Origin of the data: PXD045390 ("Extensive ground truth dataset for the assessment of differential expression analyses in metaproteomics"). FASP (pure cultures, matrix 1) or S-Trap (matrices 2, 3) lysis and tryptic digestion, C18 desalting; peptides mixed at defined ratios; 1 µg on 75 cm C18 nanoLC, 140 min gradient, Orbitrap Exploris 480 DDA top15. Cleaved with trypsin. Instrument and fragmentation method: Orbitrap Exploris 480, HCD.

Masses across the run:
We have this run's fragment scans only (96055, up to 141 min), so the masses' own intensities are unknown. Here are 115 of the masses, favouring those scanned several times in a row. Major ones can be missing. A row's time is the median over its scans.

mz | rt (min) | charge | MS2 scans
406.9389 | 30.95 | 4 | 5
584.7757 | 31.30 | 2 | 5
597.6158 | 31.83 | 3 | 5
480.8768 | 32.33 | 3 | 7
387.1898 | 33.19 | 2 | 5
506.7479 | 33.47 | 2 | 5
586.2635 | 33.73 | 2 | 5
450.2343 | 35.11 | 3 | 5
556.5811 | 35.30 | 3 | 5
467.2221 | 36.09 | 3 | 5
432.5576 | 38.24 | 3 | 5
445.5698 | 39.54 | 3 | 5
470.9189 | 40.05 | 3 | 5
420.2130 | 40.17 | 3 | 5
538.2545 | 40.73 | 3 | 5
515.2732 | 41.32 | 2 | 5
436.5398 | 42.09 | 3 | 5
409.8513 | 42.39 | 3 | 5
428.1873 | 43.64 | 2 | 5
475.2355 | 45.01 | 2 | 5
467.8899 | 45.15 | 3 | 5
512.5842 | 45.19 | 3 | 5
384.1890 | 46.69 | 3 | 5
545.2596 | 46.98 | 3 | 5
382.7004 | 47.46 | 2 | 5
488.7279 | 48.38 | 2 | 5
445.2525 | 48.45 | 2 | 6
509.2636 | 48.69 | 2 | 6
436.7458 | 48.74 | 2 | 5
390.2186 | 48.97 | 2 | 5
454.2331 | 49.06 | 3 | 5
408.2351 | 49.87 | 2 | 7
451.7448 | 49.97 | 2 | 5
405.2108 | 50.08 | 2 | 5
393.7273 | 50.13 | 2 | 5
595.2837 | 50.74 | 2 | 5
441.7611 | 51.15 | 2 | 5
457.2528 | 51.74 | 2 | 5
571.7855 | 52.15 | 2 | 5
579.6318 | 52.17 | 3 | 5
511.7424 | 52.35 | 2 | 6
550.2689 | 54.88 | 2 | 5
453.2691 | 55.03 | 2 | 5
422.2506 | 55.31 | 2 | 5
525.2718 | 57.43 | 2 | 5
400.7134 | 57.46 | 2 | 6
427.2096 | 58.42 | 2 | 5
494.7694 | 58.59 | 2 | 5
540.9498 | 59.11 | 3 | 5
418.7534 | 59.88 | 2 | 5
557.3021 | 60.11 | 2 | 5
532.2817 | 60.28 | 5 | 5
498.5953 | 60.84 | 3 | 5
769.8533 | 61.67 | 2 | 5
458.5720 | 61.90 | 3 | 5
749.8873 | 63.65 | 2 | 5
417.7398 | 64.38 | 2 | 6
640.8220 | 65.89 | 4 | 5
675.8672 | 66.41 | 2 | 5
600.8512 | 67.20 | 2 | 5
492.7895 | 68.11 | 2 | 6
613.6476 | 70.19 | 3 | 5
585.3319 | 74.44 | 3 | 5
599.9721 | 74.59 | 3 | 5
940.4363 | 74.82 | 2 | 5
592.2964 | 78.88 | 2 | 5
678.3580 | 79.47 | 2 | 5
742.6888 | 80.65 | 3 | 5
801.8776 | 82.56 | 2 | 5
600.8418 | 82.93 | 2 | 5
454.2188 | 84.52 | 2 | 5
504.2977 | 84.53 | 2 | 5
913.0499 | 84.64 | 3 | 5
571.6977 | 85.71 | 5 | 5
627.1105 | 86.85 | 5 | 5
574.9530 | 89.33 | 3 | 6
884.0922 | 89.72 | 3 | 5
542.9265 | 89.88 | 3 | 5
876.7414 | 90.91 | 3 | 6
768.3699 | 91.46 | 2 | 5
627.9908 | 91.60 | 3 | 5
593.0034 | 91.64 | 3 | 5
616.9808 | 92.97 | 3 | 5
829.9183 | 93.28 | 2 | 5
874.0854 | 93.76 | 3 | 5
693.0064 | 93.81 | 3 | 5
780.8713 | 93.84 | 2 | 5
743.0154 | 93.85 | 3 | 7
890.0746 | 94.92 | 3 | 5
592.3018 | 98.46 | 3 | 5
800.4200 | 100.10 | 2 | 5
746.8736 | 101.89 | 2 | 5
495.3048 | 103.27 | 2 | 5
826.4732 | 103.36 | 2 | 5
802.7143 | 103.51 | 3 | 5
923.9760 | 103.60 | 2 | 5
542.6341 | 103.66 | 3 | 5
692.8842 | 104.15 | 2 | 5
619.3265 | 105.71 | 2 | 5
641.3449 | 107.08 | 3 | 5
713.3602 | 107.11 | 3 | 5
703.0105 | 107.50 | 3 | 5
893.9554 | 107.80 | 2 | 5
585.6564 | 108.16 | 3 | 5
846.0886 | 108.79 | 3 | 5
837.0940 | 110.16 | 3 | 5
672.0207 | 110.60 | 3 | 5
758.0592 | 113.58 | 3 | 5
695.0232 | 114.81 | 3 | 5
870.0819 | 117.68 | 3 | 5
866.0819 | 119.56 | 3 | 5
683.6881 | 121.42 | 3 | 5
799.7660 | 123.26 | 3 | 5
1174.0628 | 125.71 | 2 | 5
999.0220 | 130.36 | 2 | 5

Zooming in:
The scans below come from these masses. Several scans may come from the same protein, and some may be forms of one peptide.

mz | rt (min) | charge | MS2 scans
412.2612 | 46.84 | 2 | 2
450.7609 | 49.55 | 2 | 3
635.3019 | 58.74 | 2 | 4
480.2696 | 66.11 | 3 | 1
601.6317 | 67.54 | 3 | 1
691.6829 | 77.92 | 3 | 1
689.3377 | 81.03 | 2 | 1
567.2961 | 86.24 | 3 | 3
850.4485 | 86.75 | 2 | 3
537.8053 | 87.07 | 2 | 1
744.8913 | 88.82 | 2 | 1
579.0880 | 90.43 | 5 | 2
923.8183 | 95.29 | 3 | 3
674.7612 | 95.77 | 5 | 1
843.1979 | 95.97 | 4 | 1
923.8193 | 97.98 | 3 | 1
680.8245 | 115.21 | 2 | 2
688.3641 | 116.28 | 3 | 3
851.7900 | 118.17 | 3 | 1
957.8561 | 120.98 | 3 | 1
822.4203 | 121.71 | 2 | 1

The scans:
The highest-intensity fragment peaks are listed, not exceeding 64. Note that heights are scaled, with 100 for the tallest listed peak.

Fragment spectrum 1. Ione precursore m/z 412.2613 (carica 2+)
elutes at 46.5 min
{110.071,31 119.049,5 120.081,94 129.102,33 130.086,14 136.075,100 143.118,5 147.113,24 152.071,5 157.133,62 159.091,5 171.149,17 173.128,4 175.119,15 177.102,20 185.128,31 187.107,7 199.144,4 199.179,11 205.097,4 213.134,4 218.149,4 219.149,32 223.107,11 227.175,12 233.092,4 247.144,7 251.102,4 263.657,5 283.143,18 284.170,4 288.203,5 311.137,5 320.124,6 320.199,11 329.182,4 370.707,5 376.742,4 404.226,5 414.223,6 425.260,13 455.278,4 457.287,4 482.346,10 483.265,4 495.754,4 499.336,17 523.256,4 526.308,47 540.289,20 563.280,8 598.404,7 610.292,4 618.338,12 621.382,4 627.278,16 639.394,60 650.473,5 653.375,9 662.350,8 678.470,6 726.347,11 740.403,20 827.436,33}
Fragment matches: 175.119 -> y1; 288.203 -> y2; 425.260 -> y3; 526.308 -> y4; 263.657 -> y4++; 639.394 -> y5; 320.199 -> y5++; 376.742 -> y6++; 185.128 -> b2; 621.382 -> y5-H2O; 157.133 -> a2; 110.071 -> imm H
Candidate: ALLTHLR
Estimated confidence: 0.99
Alternatives: n/a
From: cellulase (celC, Q1MIR7, Rhizobium johnstonii)
Probable co-eluting peptide: VFYSSLGHQAK/3 at m/z 412.88, with 147.113 -> y1; 218.149 -> y2; 247.144 -> b2; 483.265 -> y4; 540.289 -> y5; 653.375 -> y6; 740.403 -> y7; 827.436 -> y8

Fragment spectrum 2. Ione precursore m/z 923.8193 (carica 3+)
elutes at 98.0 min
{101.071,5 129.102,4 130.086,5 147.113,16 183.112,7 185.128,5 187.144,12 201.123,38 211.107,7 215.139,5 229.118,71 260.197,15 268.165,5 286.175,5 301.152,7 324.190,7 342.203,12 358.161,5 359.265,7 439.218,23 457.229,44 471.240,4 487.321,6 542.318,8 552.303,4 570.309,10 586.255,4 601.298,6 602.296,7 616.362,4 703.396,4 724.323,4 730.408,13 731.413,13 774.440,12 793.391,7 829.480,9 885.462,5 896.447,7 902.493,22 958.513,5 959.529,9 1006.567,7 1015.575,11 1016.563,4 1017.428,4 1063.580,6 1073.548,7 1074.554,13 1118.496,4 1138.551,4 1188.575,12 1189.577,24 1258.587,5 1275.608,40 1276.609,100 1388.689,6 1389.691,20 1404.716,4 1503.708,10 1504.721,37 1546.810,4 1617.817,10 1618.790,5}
Fragment matches: 147.113 -> y1; 260.197 -> y2; 703.396 -> y6; 774.440 -> y7; 902.493 -> y8; 1015.575 -> y9; 185.128 -> b2; 286.175 -> b3; 1006.567 -> b10; 1063.580 -> b11; 129.102 -> y1-H2O; 130.086 -> y1-NH3; 885.462 -> y8-NH3; 268.165 -> b3-H2O; 101.071 -> imm Q
Candidate: LATIVQTHAAGPYSDTQIQADIQSIK
Estimated confidence: 0.90
Alternatives: n/a
From: Outer membrane protein assembly factor BamA (bamA, Q1MH47, Rhizobium johnstonii)
Probable co-eluting peptide: EVIDISDDEVNEQVLK/2 at m/z 922.96, with 229.118 -> b2; 342.203 -> b3; 359.265 -> y3; 457.229 -> b4; 487.321 -> y4; 570.309 -> b5; 616.362 -> y5; 730.408 -> y6; 829.480 -> y7; 958.513 -> y8; 1073.548 -> y9; 1188.575 -> y10; 1275.608 -> y11; 1388.689 -> y12; 1503.708 -> y13

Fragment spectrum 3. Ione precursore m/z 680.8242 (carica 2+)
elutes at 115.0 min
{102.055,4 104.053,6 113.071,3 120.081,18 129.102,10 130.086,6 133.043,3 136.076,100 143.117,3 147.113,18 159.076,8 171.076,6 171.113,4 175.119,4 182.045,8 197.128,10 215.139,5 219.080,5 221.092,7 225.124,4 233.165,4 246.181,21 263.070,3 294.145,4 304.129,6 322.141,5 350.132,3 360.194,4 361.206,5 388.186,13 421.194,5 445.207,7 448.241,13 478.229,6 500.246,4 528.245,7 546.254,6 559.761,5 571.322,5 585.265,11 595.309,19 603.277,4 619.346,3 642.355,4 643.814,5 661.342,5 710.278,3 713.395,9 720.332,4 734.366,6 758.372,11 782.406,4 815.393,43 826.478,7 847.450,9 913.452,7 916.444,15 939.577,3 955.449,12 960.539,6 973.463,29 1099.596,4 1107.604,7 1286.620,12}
Fragment matches: 147.113 -> y1; 246.181 -> y2; 361.206 -> y3; 448.241 -> y4; 595.309 -> y5; 758.372 -> y6; 815.393 -> y7; 916.444 -> y8; 973.463 -> y9; 225.124 -> b2; 388.186 -> b3; 445.207 -> b4; 546.254 -> b5; 603.277 -> b6; 129.102 -> y1-H2O; 130.086 -> y1-NH3; 955.449 -> y9-H2O; 478.229 -> y9-H2O++; 559.761 -> y10-H2O++; 528.245 -> b5-H2O; 585.265 -> b6-H2O; 197.128 -> a2; 360.194 -> a3; 159.076 -> int GT; 221.092 -> int YG; 304.129 -> int YGT-H2O; 322.141 -> int YGT; 350.132 -> int FSD; 120.081 -> imm F; 136.076 -> imm Y
Candidate: (pyro)-QLYGTGYFSDVK
Estimated confidence: 0.99
Alternatives: n/a
From: Outer membrane protein assembly factor BamA (bamA, Q1MH47, Rhizobium johnstonii)
Probable co-eluting peptide: DM(ox)GGTPDLMFIIDTNKEK/3 at m/z 680.99, with 263.070 -> b2; 734.366 -> y6; 847.450 -> y7; 960.539 -> y8; 1107.604 -> y9

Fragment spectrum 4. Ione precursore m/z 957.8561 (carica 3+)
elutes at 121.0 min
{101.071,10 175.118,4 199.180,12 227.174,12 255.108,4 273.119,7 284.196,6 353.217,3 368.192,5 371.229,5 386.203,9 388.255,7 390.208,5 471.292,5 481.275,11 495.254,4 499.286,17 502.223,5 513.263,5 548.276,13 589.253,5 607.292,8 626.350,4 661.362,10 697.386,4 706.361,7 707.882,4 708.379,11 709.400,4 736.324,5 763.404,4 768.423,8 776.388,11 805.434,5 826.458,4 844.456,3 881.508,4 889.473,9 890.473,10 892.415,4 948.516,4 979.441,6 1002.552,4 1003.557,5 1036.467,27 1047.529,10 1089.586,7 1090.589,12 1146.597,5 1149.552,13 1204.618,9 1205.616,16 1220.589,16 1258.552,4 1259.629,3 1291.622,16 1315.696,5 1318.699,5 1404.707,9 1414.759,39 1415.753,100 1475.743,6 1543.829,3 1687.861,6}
Fragment matches: 175.118 -> y1; 607.292 -> y5; 706.361 -> y6; 805.434 -> y7; 1047.529 -> y9; 1146.597 -> y10; 513.263 -> b6-H2O; 826.458 -> b9-H2O; 101.071 -> imm Q
Candidate: ISVSGSTLVVNVQEAQLVNQVVFNGNR
Estimated confidence: 0.60
Alternatives: n/a
From: Outer membrane protein assembly factor BamA (bamA, Q1MH47, Rhizobium johnstonii), if the peptide is right
Probable co-eluting peptide: LLGSQPIDSLLDLGTGTGR/2 at m/z 957.02, with 227.174 -> b2; 284.196 -> b3; 371.229 -> b4; 390.208 -> y4; 499.286 -> b5; 548.276 -> y6; 661.362 -> y7; 776.388 -> y8; 889.473 -> y9; 1002.552 -> y10; 1089.586 -> y11; 1204.618 -> y12

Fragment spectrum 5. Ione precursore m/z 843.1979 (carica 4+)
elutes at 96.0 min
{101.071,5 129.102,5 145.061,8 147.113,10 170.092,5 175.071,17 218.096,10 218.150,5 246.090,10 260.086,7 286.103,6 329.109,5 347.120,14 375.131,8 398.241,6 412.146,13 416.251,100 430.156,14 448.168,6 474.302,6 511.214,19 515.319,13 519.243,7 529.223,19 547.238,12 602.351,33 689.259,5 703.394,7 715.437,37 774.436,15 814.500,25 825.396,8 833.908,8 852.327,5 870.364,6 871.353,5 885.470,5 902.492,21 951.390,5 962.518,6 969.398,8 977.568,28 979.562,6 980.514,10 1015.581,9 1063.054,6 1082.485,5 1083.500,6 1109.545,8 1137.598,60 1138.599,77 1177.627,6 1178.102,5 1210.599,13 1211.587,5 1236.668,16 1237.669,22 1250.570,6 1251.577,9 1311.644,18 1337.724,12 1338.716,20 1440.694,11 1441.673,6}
Fragment matches: 147.113 -> y1; 703.394 -> y6; 774.436 -> y7; 902.492 -> y8; 1015.581 -> y9; 1063.054 -> b20++; 129.102 -> y1-H2O; 885.470 -> y8-NH3; 101.071 -> imm Q
Candidate: IKDDKLATIVQTHAAGPYSDTQIQADIQSIK with an M+1 precursor
Estimated confidence: 0.50
Alternatives: n/a
From: Outer membrane protein assembly factor BamA (bamA, Q1MH47, Rhizobium johnstonii), if the peptide is right

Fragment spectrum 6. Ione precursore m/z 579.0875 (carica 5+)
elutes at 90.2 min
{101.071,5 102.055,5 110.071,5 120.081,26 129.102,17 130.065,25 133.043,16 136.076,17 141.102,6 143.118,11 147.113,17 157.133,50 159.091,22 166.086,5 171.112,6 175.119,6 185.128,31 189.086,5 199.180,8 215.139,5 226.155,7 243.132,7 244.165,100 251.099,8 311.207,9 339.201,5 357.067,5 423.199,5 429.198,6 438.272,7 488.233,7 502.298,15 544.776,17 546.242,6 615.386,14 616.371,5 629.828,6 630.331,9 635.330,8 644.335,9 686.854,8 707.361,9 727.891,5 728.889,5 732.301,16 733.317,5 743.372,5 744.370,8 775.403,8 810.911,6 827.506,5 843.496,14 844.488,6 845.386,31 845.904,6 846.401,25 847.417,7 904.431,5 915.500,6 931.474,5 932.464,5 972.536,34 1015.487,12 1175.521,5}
Fragment matches: 147.113 -> y1; 244.165 -> y2; 904.431 -> y8; 488.233 -> y9++; 544.776 -> y10++; 629.828 -> y12++; 339.201 -> b4; 438.272 -> b5; 644.335 -> b14++; 845.904 -> b17++; 129.102 -> y1-H2O; 226.155 -> y2-H2O; 635.330 -> b14-H2O++; 141.102 -> a2; 311.207 -> a4; 423.199 -> int HPST; 110.071 -> imm H; 133.043 -> imm C(cam); 159.091 -> imm W
Candidate: APGLVGAAIDHPSTWC(cam)GIIADGHHVDPK
Estimated confidence: 0.90
Alternatives: n/a
From: N-acetylglucosamine-6-phosphate deacetylase (nagA, Q1MAF3, Rhizobium johnstonii)
Probable co-eluting peptide: AIEDLIAQGVK/2 at m/z 578.83, with 185.128 -> b2; 429.198 -> b4; 502.298 -> y5; 843.496 -> y8; 972.536 -> y9

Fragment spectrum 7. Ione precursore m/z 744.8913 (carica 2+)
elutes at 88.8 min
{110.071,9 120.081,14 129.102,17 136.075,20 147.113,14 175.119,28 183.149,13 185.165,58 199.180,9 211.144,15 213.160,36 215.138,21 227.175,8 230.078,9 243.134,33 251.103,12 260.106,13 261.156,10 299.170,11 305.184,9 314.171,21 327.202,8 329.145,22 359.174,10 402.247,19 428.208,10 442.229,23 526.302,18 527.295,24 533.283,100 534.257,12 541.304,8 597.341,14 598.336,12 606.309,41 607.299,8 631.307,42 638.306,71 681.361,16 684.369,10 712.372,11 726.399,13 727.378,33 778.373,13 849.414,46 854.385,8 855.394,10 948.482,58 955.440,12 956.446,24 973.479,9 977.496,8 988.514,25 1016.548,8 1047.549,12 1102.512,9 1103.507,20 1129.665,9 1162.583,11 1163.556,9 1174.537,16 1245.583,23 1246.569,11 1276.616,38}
Fragment matches: 147.113 -> y1; 305.184 -> y3; 778.373 -> y7; 849.414 -> y8; 948.482 -> y9; 1047.549 -> y10; 1162.583 -> y11; 1276.616 -> y12; 213.160 -> b2; 327.202 -> b3; 442.229 -> b4; 129.102 -> y1-H2O; 185.165 -> a2; 314.171 -> int DVV; 329.145 -> int VND; 359.174 -> int C(cam)VV
Candidate: IVNDVVAC(cam)VVDGTK
Estimated confidence: 0.99
Alternatives: n/a
From: cellulase (celC, Q1MIR7, Rhizobium johnstonii)

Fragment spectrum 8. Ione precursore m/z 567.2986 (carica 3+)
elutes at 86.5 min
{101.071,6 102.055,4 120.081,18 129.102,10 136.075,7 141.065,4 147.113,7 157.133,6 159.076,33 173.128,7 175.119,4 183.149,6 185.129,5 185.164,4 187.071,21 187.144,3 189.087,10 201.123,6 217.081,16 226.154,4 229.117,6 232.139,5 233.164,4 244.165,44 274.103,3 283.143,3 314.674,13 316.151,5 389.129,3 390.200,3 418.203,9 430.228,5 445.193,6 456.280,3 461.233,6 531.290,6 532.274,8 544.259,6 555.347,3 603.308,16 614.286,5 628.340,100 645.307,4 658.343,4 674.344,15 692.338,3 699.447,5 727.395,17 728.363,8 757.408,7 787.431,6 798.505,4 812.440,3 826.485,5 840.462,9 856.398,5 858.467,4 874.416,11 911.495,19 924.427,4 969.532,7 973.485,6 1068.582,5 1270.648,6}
Fragment matches: 175.119 -> y1; 232.139 -> y2; 418.203 -> y4; 531.290 -> y5; 628.340 -> y6; 314.674 -> y6++; 826.485 -> y8; 217.081 -> b2; 316.151 -> b3; 445.193 -> b4; 544.259 -> b5; 645.307 -> b6; 874.416 -> b8; 973.485 -> b9; 856.398 -> b8-H2O; 189.087 -> a2; 430.228 -> int VTTQ; 101.071 -> imm Q; 102.055 -> imm E
Candidate: SEVEVTTQVVPLGEGR
Estimated confidence: 0.99
Alternatives: n/a
From: Outer membrane protein assembly factor BamA (bamA, Q1MH47, Rhizobium johnstonii)
Probable co-eluting peptide: VNREDLLALAAAANEK/3 at m/z 566.64, with 147.113 -> y1; 390.200 -> y3; 461.233 -> y4; 532.274 -> y5; 603.308 -> y6; 614.286 -> b5; 674.344 -> y7; 787.431 -> y8; 840.462 -> b7; 858.467 -> y9; 911.495 -> b8

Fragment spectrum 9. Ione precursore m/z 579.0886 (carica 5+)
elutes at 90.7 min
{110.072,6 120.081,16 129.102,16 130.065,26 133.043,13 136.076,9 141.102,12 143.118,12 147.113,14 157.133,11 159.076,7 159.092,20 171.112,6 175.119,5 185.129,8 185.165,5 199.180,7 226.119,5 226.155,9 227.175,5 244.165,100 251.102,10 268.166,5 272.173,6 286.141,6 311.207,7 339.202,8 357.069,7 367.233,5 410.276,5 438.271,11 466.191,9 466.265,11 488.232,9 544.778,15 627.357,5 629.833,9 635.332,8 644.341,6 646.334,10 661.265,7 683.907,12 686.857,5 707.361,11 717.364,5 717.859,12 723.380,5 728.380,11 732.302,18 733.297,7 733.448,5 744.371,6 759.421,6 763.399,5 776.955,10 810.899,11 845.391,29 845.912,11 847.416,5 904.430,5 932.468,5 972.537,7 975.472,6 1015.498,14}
The same precursor as scan 6 and at about the same time. Recurring here: that scan's b14++, b17++, y1, y2, y8, y9++, y10++ and y12++.
Fragment matches: 147.113 -> y1; 244.165 -> y2; 904.430 -> y8; 975.472 -> y9; 488.232 -> y9++; 544.778 -> y10++; 629.833 -> y12++; 226.119 -> b3; 339.202 -> b4; 438.271 -> b5; 644.341 -> b14++; 845.912 -> b17++; 129.102 -> y1-H2O; 226.155 -> y2-H2O; 635.332 -> b14-H2O++; 728.380 -> b15-H2O++; 141.102 -> a2; 311.207 -> a4; 410.276 -> a5; 268.166 -> int PGL; 286.141 -> int PST; 367.233 -> int PGLV; 110.072 -> imm H; 133.043 -> imm C(cam); 159.092 -> imm W
Candidate: APGLVGAAIDHPSTWC(cam)GIIADGHHVDPK
Estimated confidence: 0.90
Alternatives: n/a
From: N-acetylglucosamine-6-phosphate deacetylase (nagA, Q1MAF3, Rhizobium johnstonii)

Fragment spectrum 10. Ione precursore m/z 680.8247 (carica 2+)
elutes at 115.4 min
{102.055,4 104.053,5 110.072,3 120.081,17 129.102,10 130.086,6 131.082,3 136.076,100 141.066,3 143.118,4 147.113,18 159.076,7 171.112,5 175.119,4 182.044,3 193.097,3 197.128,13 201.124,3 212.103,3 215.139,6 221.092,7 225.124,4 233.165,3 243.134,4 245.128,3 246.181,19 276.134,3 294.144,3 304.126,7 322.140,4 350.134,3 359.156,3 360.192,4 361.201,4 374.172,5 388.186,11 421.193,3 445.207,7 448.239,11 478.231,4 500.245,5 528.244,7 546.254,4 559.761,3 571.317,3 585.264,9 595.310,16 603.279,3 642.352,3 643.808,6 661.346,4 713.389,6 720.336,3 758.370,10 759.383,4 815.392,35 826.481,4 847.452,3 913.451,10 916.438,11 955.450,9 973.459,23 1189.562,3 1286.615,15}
The same precursor as scan 3 and at about the same time. Shared peaks include scan 3's y1, y2, y4, y5, y6, y7, y8 and y9.
Fragment matches: 147.113 -> y1; 246.181 -> y2; 448.239 -> y4; 595.310 -> y5; 758.370 -> y6; 815.392 -> y7; 916.438 -> y8; 973.459 -> y9; 225.124 -> b2; 388.186 -> b3; 445.207 -> b4; 546.254 -> b5; 603.279 -> b6; 129.102 -> y1-H2O; 130.086 -> y1-NH3; 955.450 -> y9-H2O; 478.231 -> y9-H2O++; 559.761 -> y10-H2O++; 528.244 -> b5-H2O; 585.264 -> b6-H2O; 197.128 -> a2; 360.192 -> a3; 131.082 -> int GT-CO; 141.066 -> int GT-H2O; 159.076 -> int GT; 193.097 -> int YG-CO; 221.092 -> int YG; 304.126 -> int YGT-H2O; 322.140 -> int YGT; 350.134 -> int FSD; 120.081 -> imm F; 136.076 -> imm Y
Candidate: (pyro)-QLYGTGYFSDVK
Estimated confidence: 0.99
Alternatives: n/a
From: Outer membrane protein assembly factor BamA (bamA, Q1MH47, Rhizobium johnstonii)

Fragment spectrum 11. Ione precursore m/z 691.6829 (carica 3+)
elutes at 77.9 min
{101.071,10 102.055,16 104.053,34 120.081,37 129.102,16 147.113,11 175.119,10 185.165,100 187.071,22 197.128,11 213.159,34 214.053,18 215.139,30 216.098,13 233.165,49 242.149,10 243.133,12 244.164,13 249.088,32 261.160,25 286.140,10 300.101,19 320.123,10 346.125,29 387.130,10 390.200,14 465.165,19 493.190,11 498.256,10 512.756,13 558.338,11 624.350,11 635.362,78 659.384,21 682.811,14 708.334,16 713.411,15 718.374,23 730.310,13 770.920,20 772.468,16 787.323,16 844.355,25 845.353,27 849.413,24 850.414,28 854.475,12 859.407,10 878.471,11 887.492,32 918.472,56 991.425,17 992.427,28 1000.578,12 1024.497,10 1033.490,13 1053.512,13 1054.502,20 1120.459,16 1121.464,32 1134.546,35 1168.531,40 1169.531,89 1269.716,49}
Fragment matches: 147.113 -> y1; 244.164 -> y2; 558.338 -> y5; 659.384 -> y6; 772.468 -> y7; 887.492 -> y8; 1000.578 -> y9; 1269.716 -> y12; 635.362 -> y12++; 713.411 -> y14++; 770.920 -> y15++; 878.471 -> y17++; 187.071 -> b2; 129.102 -> y1-H2O; 300.101 -> b3-H2O; 387.130 -> b4-H2O; 1168.531 -> b12-H2O; 102.055 -> a1; 498.256 -> int PATID; 101.071 -> imm Q; 104.053 -> imm M
Candidate: EGMSQDGVPATIDLTTGRPK
Estimated confidence: 0.99
Alternatives: n/a
From: cellulase (celC, Q1MIR7, Rhizobium johnstonii)
Probable co-eluting peptide: FIEFGGPDGGDGGR/2 at m/z 690.81, with 175.119 -> y1; 261.160 -> b2; 390.200 -> b3; 730.310 -> y8; 844.355 -> y10; 991.425 -> y11; 1120.459 -> y12

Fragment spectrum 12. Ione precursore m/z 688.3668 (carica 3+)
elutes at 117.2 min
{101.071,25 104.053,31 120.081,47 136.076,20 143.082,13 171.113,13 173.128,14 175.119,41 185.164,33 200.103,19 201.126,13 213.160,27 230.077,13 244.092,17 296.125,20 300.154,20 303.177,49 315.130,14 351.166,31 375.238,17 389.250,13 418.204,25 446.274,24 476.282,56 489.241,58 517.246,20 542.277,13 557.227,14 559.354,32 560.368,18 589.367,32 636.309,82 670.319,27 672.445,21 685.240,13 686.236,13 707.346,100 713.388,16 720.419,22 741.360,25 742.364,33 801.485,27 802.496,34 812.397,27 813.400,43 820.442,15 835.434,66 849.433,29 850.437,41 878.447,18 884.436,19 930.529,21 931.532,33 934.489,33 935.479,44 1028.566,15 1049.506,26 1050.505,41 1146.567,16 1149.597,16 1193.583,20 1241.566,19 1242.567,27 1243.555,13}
Fragment matches: 175.119 -> y1; 389.250 -> y3; 476.282 -> y4; 589.367 -> y5; 835.434 -> y7; 1193.583 -> y11; 213.160 -> b2; 185.164 -> a2; 104.053 -> imm M
Candidate: LVLSDGTLAGSDVDMISTIR
Estimated confidence: 0.90
Alternatives: n/a
From: N-acetylglucosamine-6-phosphate deacetylase (nagA, Q1MAF3, Rhizobium johnstonii)
Probable co-eluting peptide: APADAMLAAAQDGGLAFADAGR/3 at m/z 687.33, with 303.177 -> y3; 418.204 -> y4; 489.241 -> y5; 636.309 -> y6; 670.319 -> b7; 707.346 -> y7; 741.360 -> b8; 812.397 -> b9; 1049.506 -> y11

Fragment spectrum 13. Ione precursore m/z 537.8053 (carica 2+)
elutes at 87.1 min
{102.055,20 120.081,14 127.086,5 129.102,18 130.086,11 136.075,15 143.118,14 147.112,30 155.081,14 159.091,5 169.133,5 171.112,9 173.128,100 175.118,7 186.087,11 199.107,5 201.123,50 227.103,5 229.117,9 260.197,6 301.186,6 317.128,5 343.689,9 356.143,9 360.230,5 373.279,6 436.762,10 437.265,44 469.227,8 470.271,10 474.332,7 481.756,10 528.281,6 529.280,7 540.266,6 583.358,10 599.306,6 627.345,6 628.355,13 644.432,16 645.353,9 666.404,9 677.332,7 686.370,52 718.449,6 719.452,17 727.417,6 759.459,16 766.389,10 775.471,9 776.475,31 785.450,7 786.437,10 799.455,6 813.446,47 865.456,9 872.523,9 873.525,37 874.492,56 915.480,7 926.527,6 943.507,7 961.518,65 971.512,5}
Fragment matches: 147.112 -> y1; 260.197 -> y2; 373.279 -> y3; 474.332 -> y4; 644.432 -> y6; 759.459 -> y7; 874.492 -> y8; 961.518 -> y9; 201.123 -> b2; 129.102 -> y1-H2O; 130.086 -> y1-NH3; 943.507 -> y9-H2O; 173.128 -> a2
Candidate: LSDDGLTLLK
Estimated confidence: 0.99
Alternatives: n/a
From: cellulase (celC, Q1MIR7, Rhizobium johnstonii)
Probable co-eluting peptide: AREILTELPEELAK/3 at m/z 537.97, with 470.271 -> b4; 583.358 -> b5; 686.370 -> y6; 799.455 -> y7; 813.446 -> b7; 926.527 -> b8

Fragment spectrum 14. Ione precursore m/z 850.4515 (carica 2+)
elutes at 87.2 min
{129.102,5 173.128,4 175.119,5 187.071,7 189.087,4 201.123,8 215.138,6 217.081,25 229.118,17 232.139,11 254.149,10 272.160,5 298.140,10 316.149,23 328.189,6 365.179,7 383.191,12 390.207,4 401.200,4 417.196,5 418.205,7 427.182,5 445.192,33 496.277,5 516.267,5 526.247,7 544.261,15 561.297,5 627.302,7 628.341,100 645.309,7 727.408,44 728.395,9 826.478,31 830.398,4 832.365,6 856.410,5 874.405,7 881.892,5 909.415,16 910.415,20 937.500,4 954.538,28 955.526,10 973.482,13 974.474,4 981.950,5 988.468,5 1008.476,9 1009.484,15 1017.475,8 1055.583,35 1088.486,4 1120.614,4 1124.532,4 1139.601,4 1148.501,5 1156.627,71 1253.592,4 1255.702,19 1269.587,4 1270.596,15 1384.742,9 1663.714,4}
Same neutral mass as scan 8, in a different charge state. Shared peaks include that scan's b5, b6, b9, y1, y2, y4, y6 and y8.
Fragment matches: 175.119 -> y1; 232.139 -> y2; 418.205 -> y4; 628.341 -> y6; 727.408 -> y7; 826.478 -> y8; 954.538 -> y9; 1055.583 -> y10; 1156.627 -> y11; 1255.702 -> y12; 1384.742 -> y13; 217.081 -> b2; 316.149 -> b3; 445.192 -> b4; 544.261 -> b5; 645.309 -> b6; 973.482 -> b9; 937.500 -> y9-NH3; 1139.601 -> y11-NH3; 298.140 -> b3-H2O; 427.182 -> b4-H2O; 526.247 -> b5-H2O; 627.302 -> b6-H2O; 856.410 -> b8-H2O; 189.087 -> a2; 417.196 -> a4; 516.267 -> a5; 173.128 -> int VT-CO; 201.123 -> int VT; 229.118 -> int EV; 328.189 -> int VEV
Candidate: SEVEVTTQVVPLGEGR
Estimated confidence: 0.99
Alternatives: n/a
From: Outer membrane protein assembly factor BamA (bamA, Q1MH47, Rhizobium johnstonii)
Probable co-eluting peptide: EGITIATVVANDDVC(cam)SAGPDEREK/3 at m/z 849.41, with 187.071 -> b2; 401.200 -> b4; 561.297 -> y4; 830.398 -> y7; 988.468 -> y9; 1148.501 -> y10

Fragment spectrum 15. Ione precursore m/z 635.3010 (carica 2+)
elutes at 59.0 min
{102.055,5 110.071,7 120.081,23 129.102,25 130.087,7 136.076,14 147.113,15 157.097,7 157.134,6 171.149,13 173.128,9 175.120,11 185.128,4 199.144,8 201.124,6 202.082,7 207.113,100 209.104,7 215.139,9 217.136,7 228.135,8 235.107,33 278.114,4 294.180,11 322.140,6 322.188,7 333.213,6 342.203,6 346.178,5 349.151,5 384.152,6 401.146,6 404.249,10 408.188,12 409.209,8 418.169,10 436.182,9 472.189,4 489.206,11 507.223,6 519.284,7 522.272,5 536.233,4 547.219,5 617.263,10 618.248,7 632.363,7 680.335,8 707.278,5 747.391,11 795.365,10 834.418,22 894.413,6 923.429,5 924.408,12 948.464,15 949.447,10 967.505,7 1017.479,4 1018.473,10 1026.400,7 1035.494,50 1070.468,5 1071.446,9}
Fragment matches: 147.113 -> y1; 333.213 -> y3; 404.249 -> y4; 632.363 -> y6; 747.391 -> y7; 834.418 -> y8; 948.464 -> y9; 1035.494 -> y10; 235.107 -> b2; 322.140 -> b3; 436.182 -> b4; 129.102 -> y1-H2O; 130.087 -> y1-NH3; 1017.479 -> y10-H2O; 1018.473 -> y10-NH3; 418.169 -> b4-H2O; 207.113 -> a2; 408.188 -> a4; 202.082 -> int SN; 349.151 -> int FSN; 120.081 -> imm F
Candidate: SFSNSDIDASVK
Estimated confidence: 0.99
Alternatives: n/a
From: Outer membrane protein assembly factor BamA (bamA, Q1MH47, Rhizobium johnstonii)

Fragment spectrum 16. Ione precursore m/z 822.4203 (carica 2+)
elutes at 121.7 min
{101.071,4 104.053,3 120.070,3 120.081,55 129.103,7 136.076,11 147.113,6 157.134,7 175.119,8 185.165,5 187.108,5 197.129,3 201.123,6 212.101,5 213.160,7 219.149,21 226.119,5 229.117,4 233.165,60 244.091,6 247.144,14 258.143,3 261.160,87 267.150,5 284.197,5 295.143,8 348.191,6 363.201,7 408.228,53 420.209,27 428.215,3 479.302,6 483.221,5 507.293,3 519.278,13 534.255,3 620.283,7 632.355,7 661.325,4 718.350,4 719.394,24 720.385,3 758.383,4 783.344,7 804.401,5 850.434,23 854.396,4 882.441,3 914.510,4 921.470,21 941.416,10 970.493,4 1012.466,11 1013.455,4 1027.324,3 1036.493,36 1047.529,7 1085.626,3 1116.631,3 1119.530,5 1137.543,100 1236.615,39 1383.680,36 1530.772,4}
Fragment matches: 147.113 -> y1; 420.209 -> y4; 519.278 -> y5; 632.355 -> y6; 719.394 -> y7; 850.434 -> y8; 921.470 -> y9; 1036.493 -> y10; 1137.543 -> y11; 1236.615 -> y12; 1383.680 -> y13; 261.160 -> b2; 408.228 -> b3; 507.293 -> b4; 129.103 -> y1-H2O; 258.143 -> y2-H2O; 1119.530 -> y11-H2O; 233.165 -> a2; 479.302 -> a4; 185.165 -> int LV-CO; 201.123 -> int VT; 213.160 -> int LV; 219.149 -> int FV-CO; 247.144 -> int FV; 267.150 -> int FF-CO; 295.143 -> int FF; 348.191 -> int FVT; 104.053 -> imm M; 120.081 -> imm F
Candidate: LFFVTDAMSLVGSEK
Estimated confidence: 0.99
Alternatives: n/a
From: N-acetylglucosamine-6-phosphate deacetylase (nagA, Q1MAF3, Rhizobium johnstonii)

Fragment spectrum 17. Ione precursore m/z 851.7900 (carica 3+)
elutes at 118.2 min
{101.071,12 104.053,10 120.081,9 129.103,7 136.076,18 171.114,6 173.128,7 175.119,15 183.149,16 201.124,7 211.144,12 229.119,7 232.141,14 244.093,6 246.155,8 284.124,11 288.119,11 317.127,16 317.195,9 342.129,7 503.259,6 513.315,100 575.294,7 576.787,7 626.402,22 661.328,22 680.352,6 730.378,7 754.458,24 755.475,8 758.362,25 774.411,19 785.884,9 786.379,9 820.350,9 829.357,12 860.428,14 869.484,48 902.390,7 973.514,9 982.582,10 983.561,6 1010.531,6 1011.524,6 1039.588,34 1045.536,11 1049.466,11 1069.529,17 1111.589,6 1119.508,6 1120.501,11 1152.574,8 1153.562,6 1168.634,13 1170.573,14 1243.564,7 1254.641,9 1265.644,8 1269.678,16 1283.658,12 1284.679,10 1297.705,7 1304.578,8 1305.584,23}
Fragment matches: none
Candidate: unassigned
Several fragments fit a peptide of similar m/z: MGQLAGNHFLTITEGLDQLPALGR/3 at m/z 851.45, with 175.119 -> y1; 232.141 -> y2; 317.127 -> b3; 513.315 -> y5; 626.402 -> y6; 754.458 -> y7; 869.484 -> y8; 1039.588 -> y10; 1069.529 -> b10; 1168.634 -> y11; 1170.573 -> b11; 1269.678 -> y12; 1283.658 -> b12

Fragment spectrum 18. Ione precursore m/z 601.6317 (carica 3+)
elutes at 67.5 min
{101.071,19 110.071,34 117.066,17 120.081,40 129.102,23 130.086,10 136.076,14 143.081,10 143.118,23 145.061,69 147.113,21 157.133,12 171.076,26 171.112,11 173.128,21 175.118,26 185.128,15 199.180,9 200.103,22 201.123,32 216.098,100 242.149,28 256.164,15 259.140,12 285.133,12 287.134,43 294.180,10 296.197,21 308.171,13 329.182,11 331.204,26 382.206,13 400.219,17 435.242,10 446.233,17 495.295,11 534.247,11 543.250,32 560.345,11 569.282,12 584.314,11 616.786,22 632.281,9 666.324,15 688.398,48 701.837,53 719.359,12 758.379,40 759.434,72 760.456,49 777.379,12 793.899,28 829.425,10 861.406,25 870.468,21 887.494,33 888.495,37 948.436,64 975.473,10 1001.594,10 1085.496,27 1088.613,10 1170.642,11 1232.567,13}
Fragment matches: none
Candidate: none found
Several fragments fit a peptide of similar m/z: SGAALAVFHSTGAADDGVR/3 at m/z 601.30, with 145.061 -> b2; 175.118 -> y1; 216.098 -> b3; 287.134 -> b4; 400.219 -> b5; 446.233 -> y4; 861.406 -> y9; 948.436 -> y10; 1085.496 -> y11; 1232.567 -> y12

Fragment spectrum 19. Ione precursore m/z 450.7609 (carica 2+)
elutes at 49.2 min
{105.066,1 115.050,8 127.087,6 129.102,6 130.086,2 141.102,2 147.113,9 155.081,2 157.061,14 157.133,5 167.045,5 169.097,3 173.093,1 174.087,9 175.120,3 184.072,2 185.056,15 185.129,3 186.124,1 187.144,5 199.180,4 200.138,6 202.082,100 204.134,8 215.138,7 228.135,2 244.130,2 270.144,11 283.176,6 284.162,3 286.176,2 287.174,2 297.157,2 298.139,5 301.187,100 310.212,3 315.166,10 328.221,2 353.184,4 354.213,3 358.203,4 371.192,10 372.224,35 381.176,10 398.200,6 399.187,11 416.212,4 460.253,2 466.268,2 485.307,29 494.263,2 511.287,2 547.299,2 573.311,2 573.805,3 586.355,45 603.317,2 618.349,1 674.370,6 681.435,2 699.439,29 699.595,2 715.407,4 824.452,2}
Fragment matches: 147.113 -> y1; 204.134 -> y2; 301.187 -> y3; 372.224 -> y4; 485.307 -> y5; 586.355 -> y6; 699.439 -> y7; 202.082 -> b2; 315.166 -> b3; 416.212 -> b4; 129.102 -> y1-H2O; 130.086 -> y1-NH3; 186.124 -> y2-H2O; 283.176 -> y3-H2O; 284.162 -> y3-NH3; 354.213 -> y4-H2O; 681.435 -> y7-H2O; 184.072 -> b2-H2O; 185.056 -> b2-NH3; 297.157 -> b3-H2O; 298.139 -> b3-NH3; 398.200 -> b4-H2O; 399.187 -> b4-NH3; 511.287 -> b5-H2O; 174.087 -> a2; 287.174 -> a3; 127.087 -> int PG-CO; 141.102 -> int AP-CO; 155.081 -> int PG; 157.133 -> int IA-CO; 169.097 -> int AP; 185.129 -> int IA; 187.144 -> int LT-CO; 200.138 -> int NL-CO; 215.138 -> int LT; 228.135 -> int NL; 286.176 -> int TIA; 310.212 -> int LTI-H2O; 328.221 -> int LTI
Candidate: SNLTIAPGK
Estimated confidence: 0.99
Alternatives: n/a
From: Outer membrane protein assembly factor BamA (bamA, Q1MH47, Rhizobium johnstonii)

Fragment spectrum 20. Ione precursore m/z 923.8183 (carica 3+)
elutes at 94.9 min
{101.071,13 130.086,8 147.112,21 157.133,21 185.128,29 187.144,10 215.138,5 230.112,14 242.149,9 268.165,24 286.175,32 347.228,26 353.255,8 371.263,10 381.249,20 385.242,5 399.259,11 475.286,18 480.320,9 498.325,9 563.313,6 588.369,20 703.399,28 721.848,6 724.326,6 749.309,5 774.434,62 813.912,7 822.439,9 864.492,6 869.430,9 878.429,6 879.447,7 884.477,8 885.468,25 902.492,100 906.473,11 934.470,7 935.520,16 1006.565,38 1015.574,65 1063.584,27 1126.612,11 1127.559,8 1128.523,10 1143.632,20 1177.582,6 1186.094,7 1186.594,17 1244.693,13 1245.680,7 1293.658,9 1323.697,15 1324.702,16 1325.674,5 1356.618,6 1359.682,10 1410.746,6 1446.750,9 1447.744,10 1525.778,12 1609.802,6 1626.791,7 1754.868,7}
Same precursor as scan 2, but 3 min earlier. Recurring here: scan 2's b3, b10, b11, y1, y6, y7, y8 and y9.
Fragment matches: 147.112 -> y1; 347.228 -> y3; 475.286 -> y4; 588.369 -> y5; 703.399 -> y6; 774.434 -> y7; 902.492 -> y8; 1015.574 -> y9; 1143.632 -> y10; 1446.750 -> y13; 1609.802 -> y14; 1186.094 -> y22++; 185.128 -> b2; 286.175 -> b3; 399.259 -> b4; 498.325 -> b5; 864.492 -> b8; 935.520 -> b9; 1006.565 -> b10; 1063.584 -> b11; 1323.697 -> b13; 813.912 -> b16++; 1754.868 -> b17; 934.470 -> b18++; 130.086 -> y1-NH3; 884.477 -> y8-H2O; 885.468 -> y8-NH3; 1126.612 -> y10-NH3; 563.313 -> y10-H2O++; 1127.559 -> y21-H2O++; 1177.582 -> y22-NH3++; 268.165 -> b3-H2O; 381.249 -> b4-H2O; 480.320 -> b5-H2O; 869.430 -> b17-NH3++; 157.133 -> a2; 371.263 -> a4; 187.144 -> int TI-CO; 215.138 -> int TI; 230.112 -> int QT; 242.149 -> int QI; 385.242 -> int ATIV; 101.071 -> imm Q; 1186.594 -> y22++ M+1; 1324.702 -> b13 M+1; 1447.744 -> y13 M+1
Candidate: LATIVQTHAAGPYSDTQIQADIQSIK
Estimated confidence: 0.99
Alternatives: n/a
From: Outer membrane protein assembly factor BamA (bamA, Q1MH47, Rhizobium johnstonii)

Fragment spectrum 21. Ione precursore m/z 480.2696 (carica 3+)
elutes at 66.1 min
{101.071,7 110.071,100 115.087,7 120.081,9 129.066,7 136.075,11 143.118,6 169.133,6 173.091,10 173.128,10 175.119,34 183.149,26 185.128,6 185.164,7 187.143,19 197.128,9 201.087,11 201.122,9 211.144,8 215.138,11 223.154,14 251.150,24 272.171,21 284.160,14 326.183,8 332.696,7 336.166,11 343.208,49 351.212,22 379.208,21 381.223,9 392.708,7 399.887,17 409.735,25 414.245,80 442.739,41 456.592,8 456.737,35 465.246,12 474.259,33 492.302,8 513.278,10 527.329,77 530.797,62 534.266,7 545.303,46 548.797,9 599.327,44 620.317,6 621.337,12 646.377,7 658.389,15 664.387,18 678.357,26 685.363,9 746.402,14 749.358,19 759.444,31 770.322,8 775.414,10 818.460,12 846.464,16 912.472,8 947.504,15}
Fragment matches: 175.119 -> y1; 343.208 -> y3; 414.245 -> y4; 527.329 -> y5; 664.387 -> y6; 332.696 -> y6++; 381.223 -> y7++; 818.460 -> y8; 409.735 -> y8++; 947.504 -> y9; 474.259 -> y9++; 530.797 -> y10++; 599.327 -> y11++; 399.887 -> y11+++; 456.592 -> y13+++; 129.066 -> b2; 379.208 -> b4; 621.337 -> b6; 678.357 -> b7; 775.414 -> b8; 912.472 -> b9; 456.737 -> b9++; 513.278 -> b10++; 548.797 -> b11++; 326.183 -> y3-NH3; 465.246 -> y9-H2O++; 101.071 -> a2; 351.212 -> a4; 185.128 -> int LA; 223.154 -> int LH-CO; 251.150 -> int LH; 110.071 -> imm H
Candidate: AGLHLEGPHLAPAR
Estimated confidence: 0.99
Alternatives: n/a
From: N-acetylglucosamine-6-phosphate deacetylase (nagA, Q1MAF3, Rhizobium johnstonii)

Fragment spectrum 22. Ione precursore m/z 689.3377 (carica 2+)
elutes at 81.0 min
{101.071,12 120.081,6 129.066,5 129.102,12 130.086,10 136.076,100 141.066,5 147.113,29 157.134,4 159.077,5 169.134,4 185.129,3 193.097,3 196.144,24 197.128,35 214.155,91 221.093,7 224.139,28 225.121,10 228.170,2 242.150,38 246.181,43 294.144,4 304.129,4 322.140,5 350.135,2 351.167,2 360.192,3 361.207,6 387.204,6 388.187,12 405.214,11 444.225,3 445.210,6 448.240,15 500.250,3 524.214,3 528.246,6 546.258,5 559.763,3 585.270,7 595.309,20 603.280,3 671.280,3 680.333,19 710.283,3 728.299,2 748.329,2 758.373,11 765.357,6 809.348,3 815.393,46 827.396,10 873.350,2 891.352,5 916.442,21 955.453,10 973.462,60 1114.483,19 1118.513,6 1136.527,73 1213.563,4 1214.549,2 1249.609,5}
Compared with scan 10, this peptide measures about 17.03 Da heavier. Shared peaks include scan 10's y1, y2, y4, y5, y6, y7, y8 and y9. Shifted by that mass: scan 10's b2 to 242.150, b3 to 405.214.
Fragment matches: 147.113 -> y1; 246.181 -> y2; 361.207 -> y3; 448.240 -> y4; 595.309 -> y5; 758.373 -> y6; 815.393 -> y7; 916.442 -> y8; 973.462 -> y9; 1136.527 -> y10; 1249.609 -> y11; 242.150 -> b2; 405.214 -> b3; 129.102 -> y1-H2O; 130.086 -> y1-NH3; 228.170 -> y2-H2O; 955.453 -> y9-H2O; 1118.513 -> y10-H2O; 559.763 -> y10-H2O++; 224.139 -> b2-H2O; 225.121 -> b2-NH3; 387.204 -> b3-H2O; 388.187 -> b3-NH3; 444.225 -> b4-H2O; 445.210 -> b4-NH3; 546.258 -> b5-NH3; 603.280 -> b6-NH3; 765.357 -> b7-H2O; 1114.483 -> b10-H2O; 1213.563 -> b11-H2O; 101.071 -> a1; 214.155 -> a2; 680.333 -> prec-H2O++; 141.066 -> int GT-H2O; 159.077 -> int GT; 193.097 -> int YG-CO; 221.093 -> int YG; 304.129 -> int YGT-H2O; 322.140 -> int YGT; 350.135 -> int FSD; 120.081 -> imm F; 136.076 -> imm Y
Candidate: QLYGTGYFSDVK
Estimated confidence: 0.99
Alternatives: n/a
From: Outer membrane protein assembly factor BamA (bamA, Q1MH47, Rhizobium johnstonii)

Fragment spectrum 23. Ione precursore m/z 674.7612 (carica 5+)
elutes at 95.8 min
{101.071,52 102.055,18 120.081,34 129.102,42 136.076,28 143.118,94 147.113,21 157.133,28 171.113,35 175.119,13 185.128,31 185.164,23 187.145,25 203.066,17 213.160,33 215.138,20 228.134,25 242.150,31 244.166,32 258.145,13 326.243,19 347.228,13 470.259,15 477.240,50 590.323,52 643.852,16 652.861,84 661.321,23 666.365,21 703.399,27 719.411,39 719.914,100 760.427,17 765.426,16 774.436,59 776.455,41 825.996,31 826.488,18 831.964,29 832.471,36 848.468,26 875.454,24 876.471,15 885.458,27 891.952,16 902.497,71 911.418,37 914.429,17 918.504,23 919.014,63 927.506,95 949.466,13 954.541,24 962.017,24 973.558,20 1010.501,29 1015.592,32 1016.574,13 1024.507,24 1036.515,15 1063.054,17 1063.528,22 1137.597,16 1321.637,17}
Fragment matches: 147.113 -> y1; 347.228 -> y3; 703.399 -> y6; 774.436 -> y7; 902.497 -> y8; 1015.592 -> y9; 831.964 -> b16++; 962.017 -> b18++; 1063.054 -> b20++; 129.102 -> y1-H2O; 885.458 -> y8-NH3; 1063.528 -> y20-H2O++; 101.071 -> imm Q; 136.076 -> imm Y; 832.471 -> b16++ M+1
Candidate: IKDDKLATIVQTHAAGPYSDTQIQADIQSIK with an M+1 precursor
Estimated confidence: 0.90
Alternatives: n/a
From: Outer membrane protein assembly factor BamA (bamA, Q1MH47, Rhizobium johnstonii)

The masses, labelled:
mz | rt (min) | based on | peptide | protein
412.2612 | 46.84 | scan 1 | ALLTHLR | celC
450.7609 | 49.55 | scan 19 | SNLTIAPGK | bamA
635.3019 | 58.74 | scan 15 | SFSNSDIDASVK | bamA
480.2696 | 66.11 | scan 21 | AGLHLEGPHLAPAR | nagA
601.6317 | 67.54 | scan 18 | unknown | -
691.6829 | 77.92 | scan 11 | EGMSQDGVPATIDLTTGRPK | celC
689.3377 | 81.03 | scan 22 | QLYGTGYFSDVK | bamA
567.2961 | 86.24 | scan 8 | SEVEVTTQVVPLGEGR | bamA
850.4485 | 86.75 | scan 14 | SEVEVTTQVVPLGEGR | bamA
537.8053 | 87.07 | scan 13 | LSDDGLTLLK | celC
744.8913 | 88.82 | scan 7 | IVNDVVAC(cam)VVDGTK | celC
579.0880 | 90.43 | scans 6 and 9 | APGLVGAAIDHPSTWC(cam)GIIADGHHVDPK | nagA
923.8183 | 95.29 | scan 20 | LATIVQTHAAGPYSDTQIQADIQSIK | bamA
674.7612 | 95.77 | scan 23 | IKDDKLATIVQTHAAGPYSDTQIQADIQSIK with an M+1 precursor | bamA
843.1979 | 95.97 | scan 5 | IKDDKLATIVQTHAAGPYSDTQIQADIQSIK with an M+1 precursor (uncertain) | bamA, if the peptide is right
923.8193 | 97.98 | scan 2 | LATIVQTHAAGPYSDTQIQADIQSIK | bamA
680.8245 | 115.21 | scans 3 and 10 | (pyro)-QLYGTGYFSDVK | bamA
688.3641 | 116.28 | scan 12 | LVLSDGTLAGSDVDMISTIR | nagA
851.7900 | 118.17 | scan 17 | unknown | -
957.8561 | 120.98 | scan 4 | ISVSGSTLVVNVQEAQLVNQVVFNGNR (uncertain) | bamA, if the peptide is right
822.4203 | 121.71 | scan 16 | LFFVTDAMSLVGSEK | nagA

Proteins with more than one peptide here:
- Scans 1, 7, 11 and 13: 4 peptides of cellulase (celC, Q1MIR7, Rhizobium johnstonii). These scans cover residues 206-215, 265-291 and 301-314 of its 348 residues.
- Scans 2, 3, 8, 10, 14, 15, 19, 20, 22 and 23: 6 peptides of Outer membrane protein assembly factor BamA (bamA, Q1MH47, Rhizobium johnstonii). These scans cover residues 62-94, 123-153 and 162-177 of its 780 residues. Scans 4 and 5 may belong here too.
- Scans 6, 9, 12, 16 and 21: 4 peptides of N-acetylglucosamine-6-phosphate deacetylase (nagA, Q1MAF3, Rhizobium johnstonii). These scans cover residues 123-136, 227-254, 269-283 and 304-323 of its 383 residues.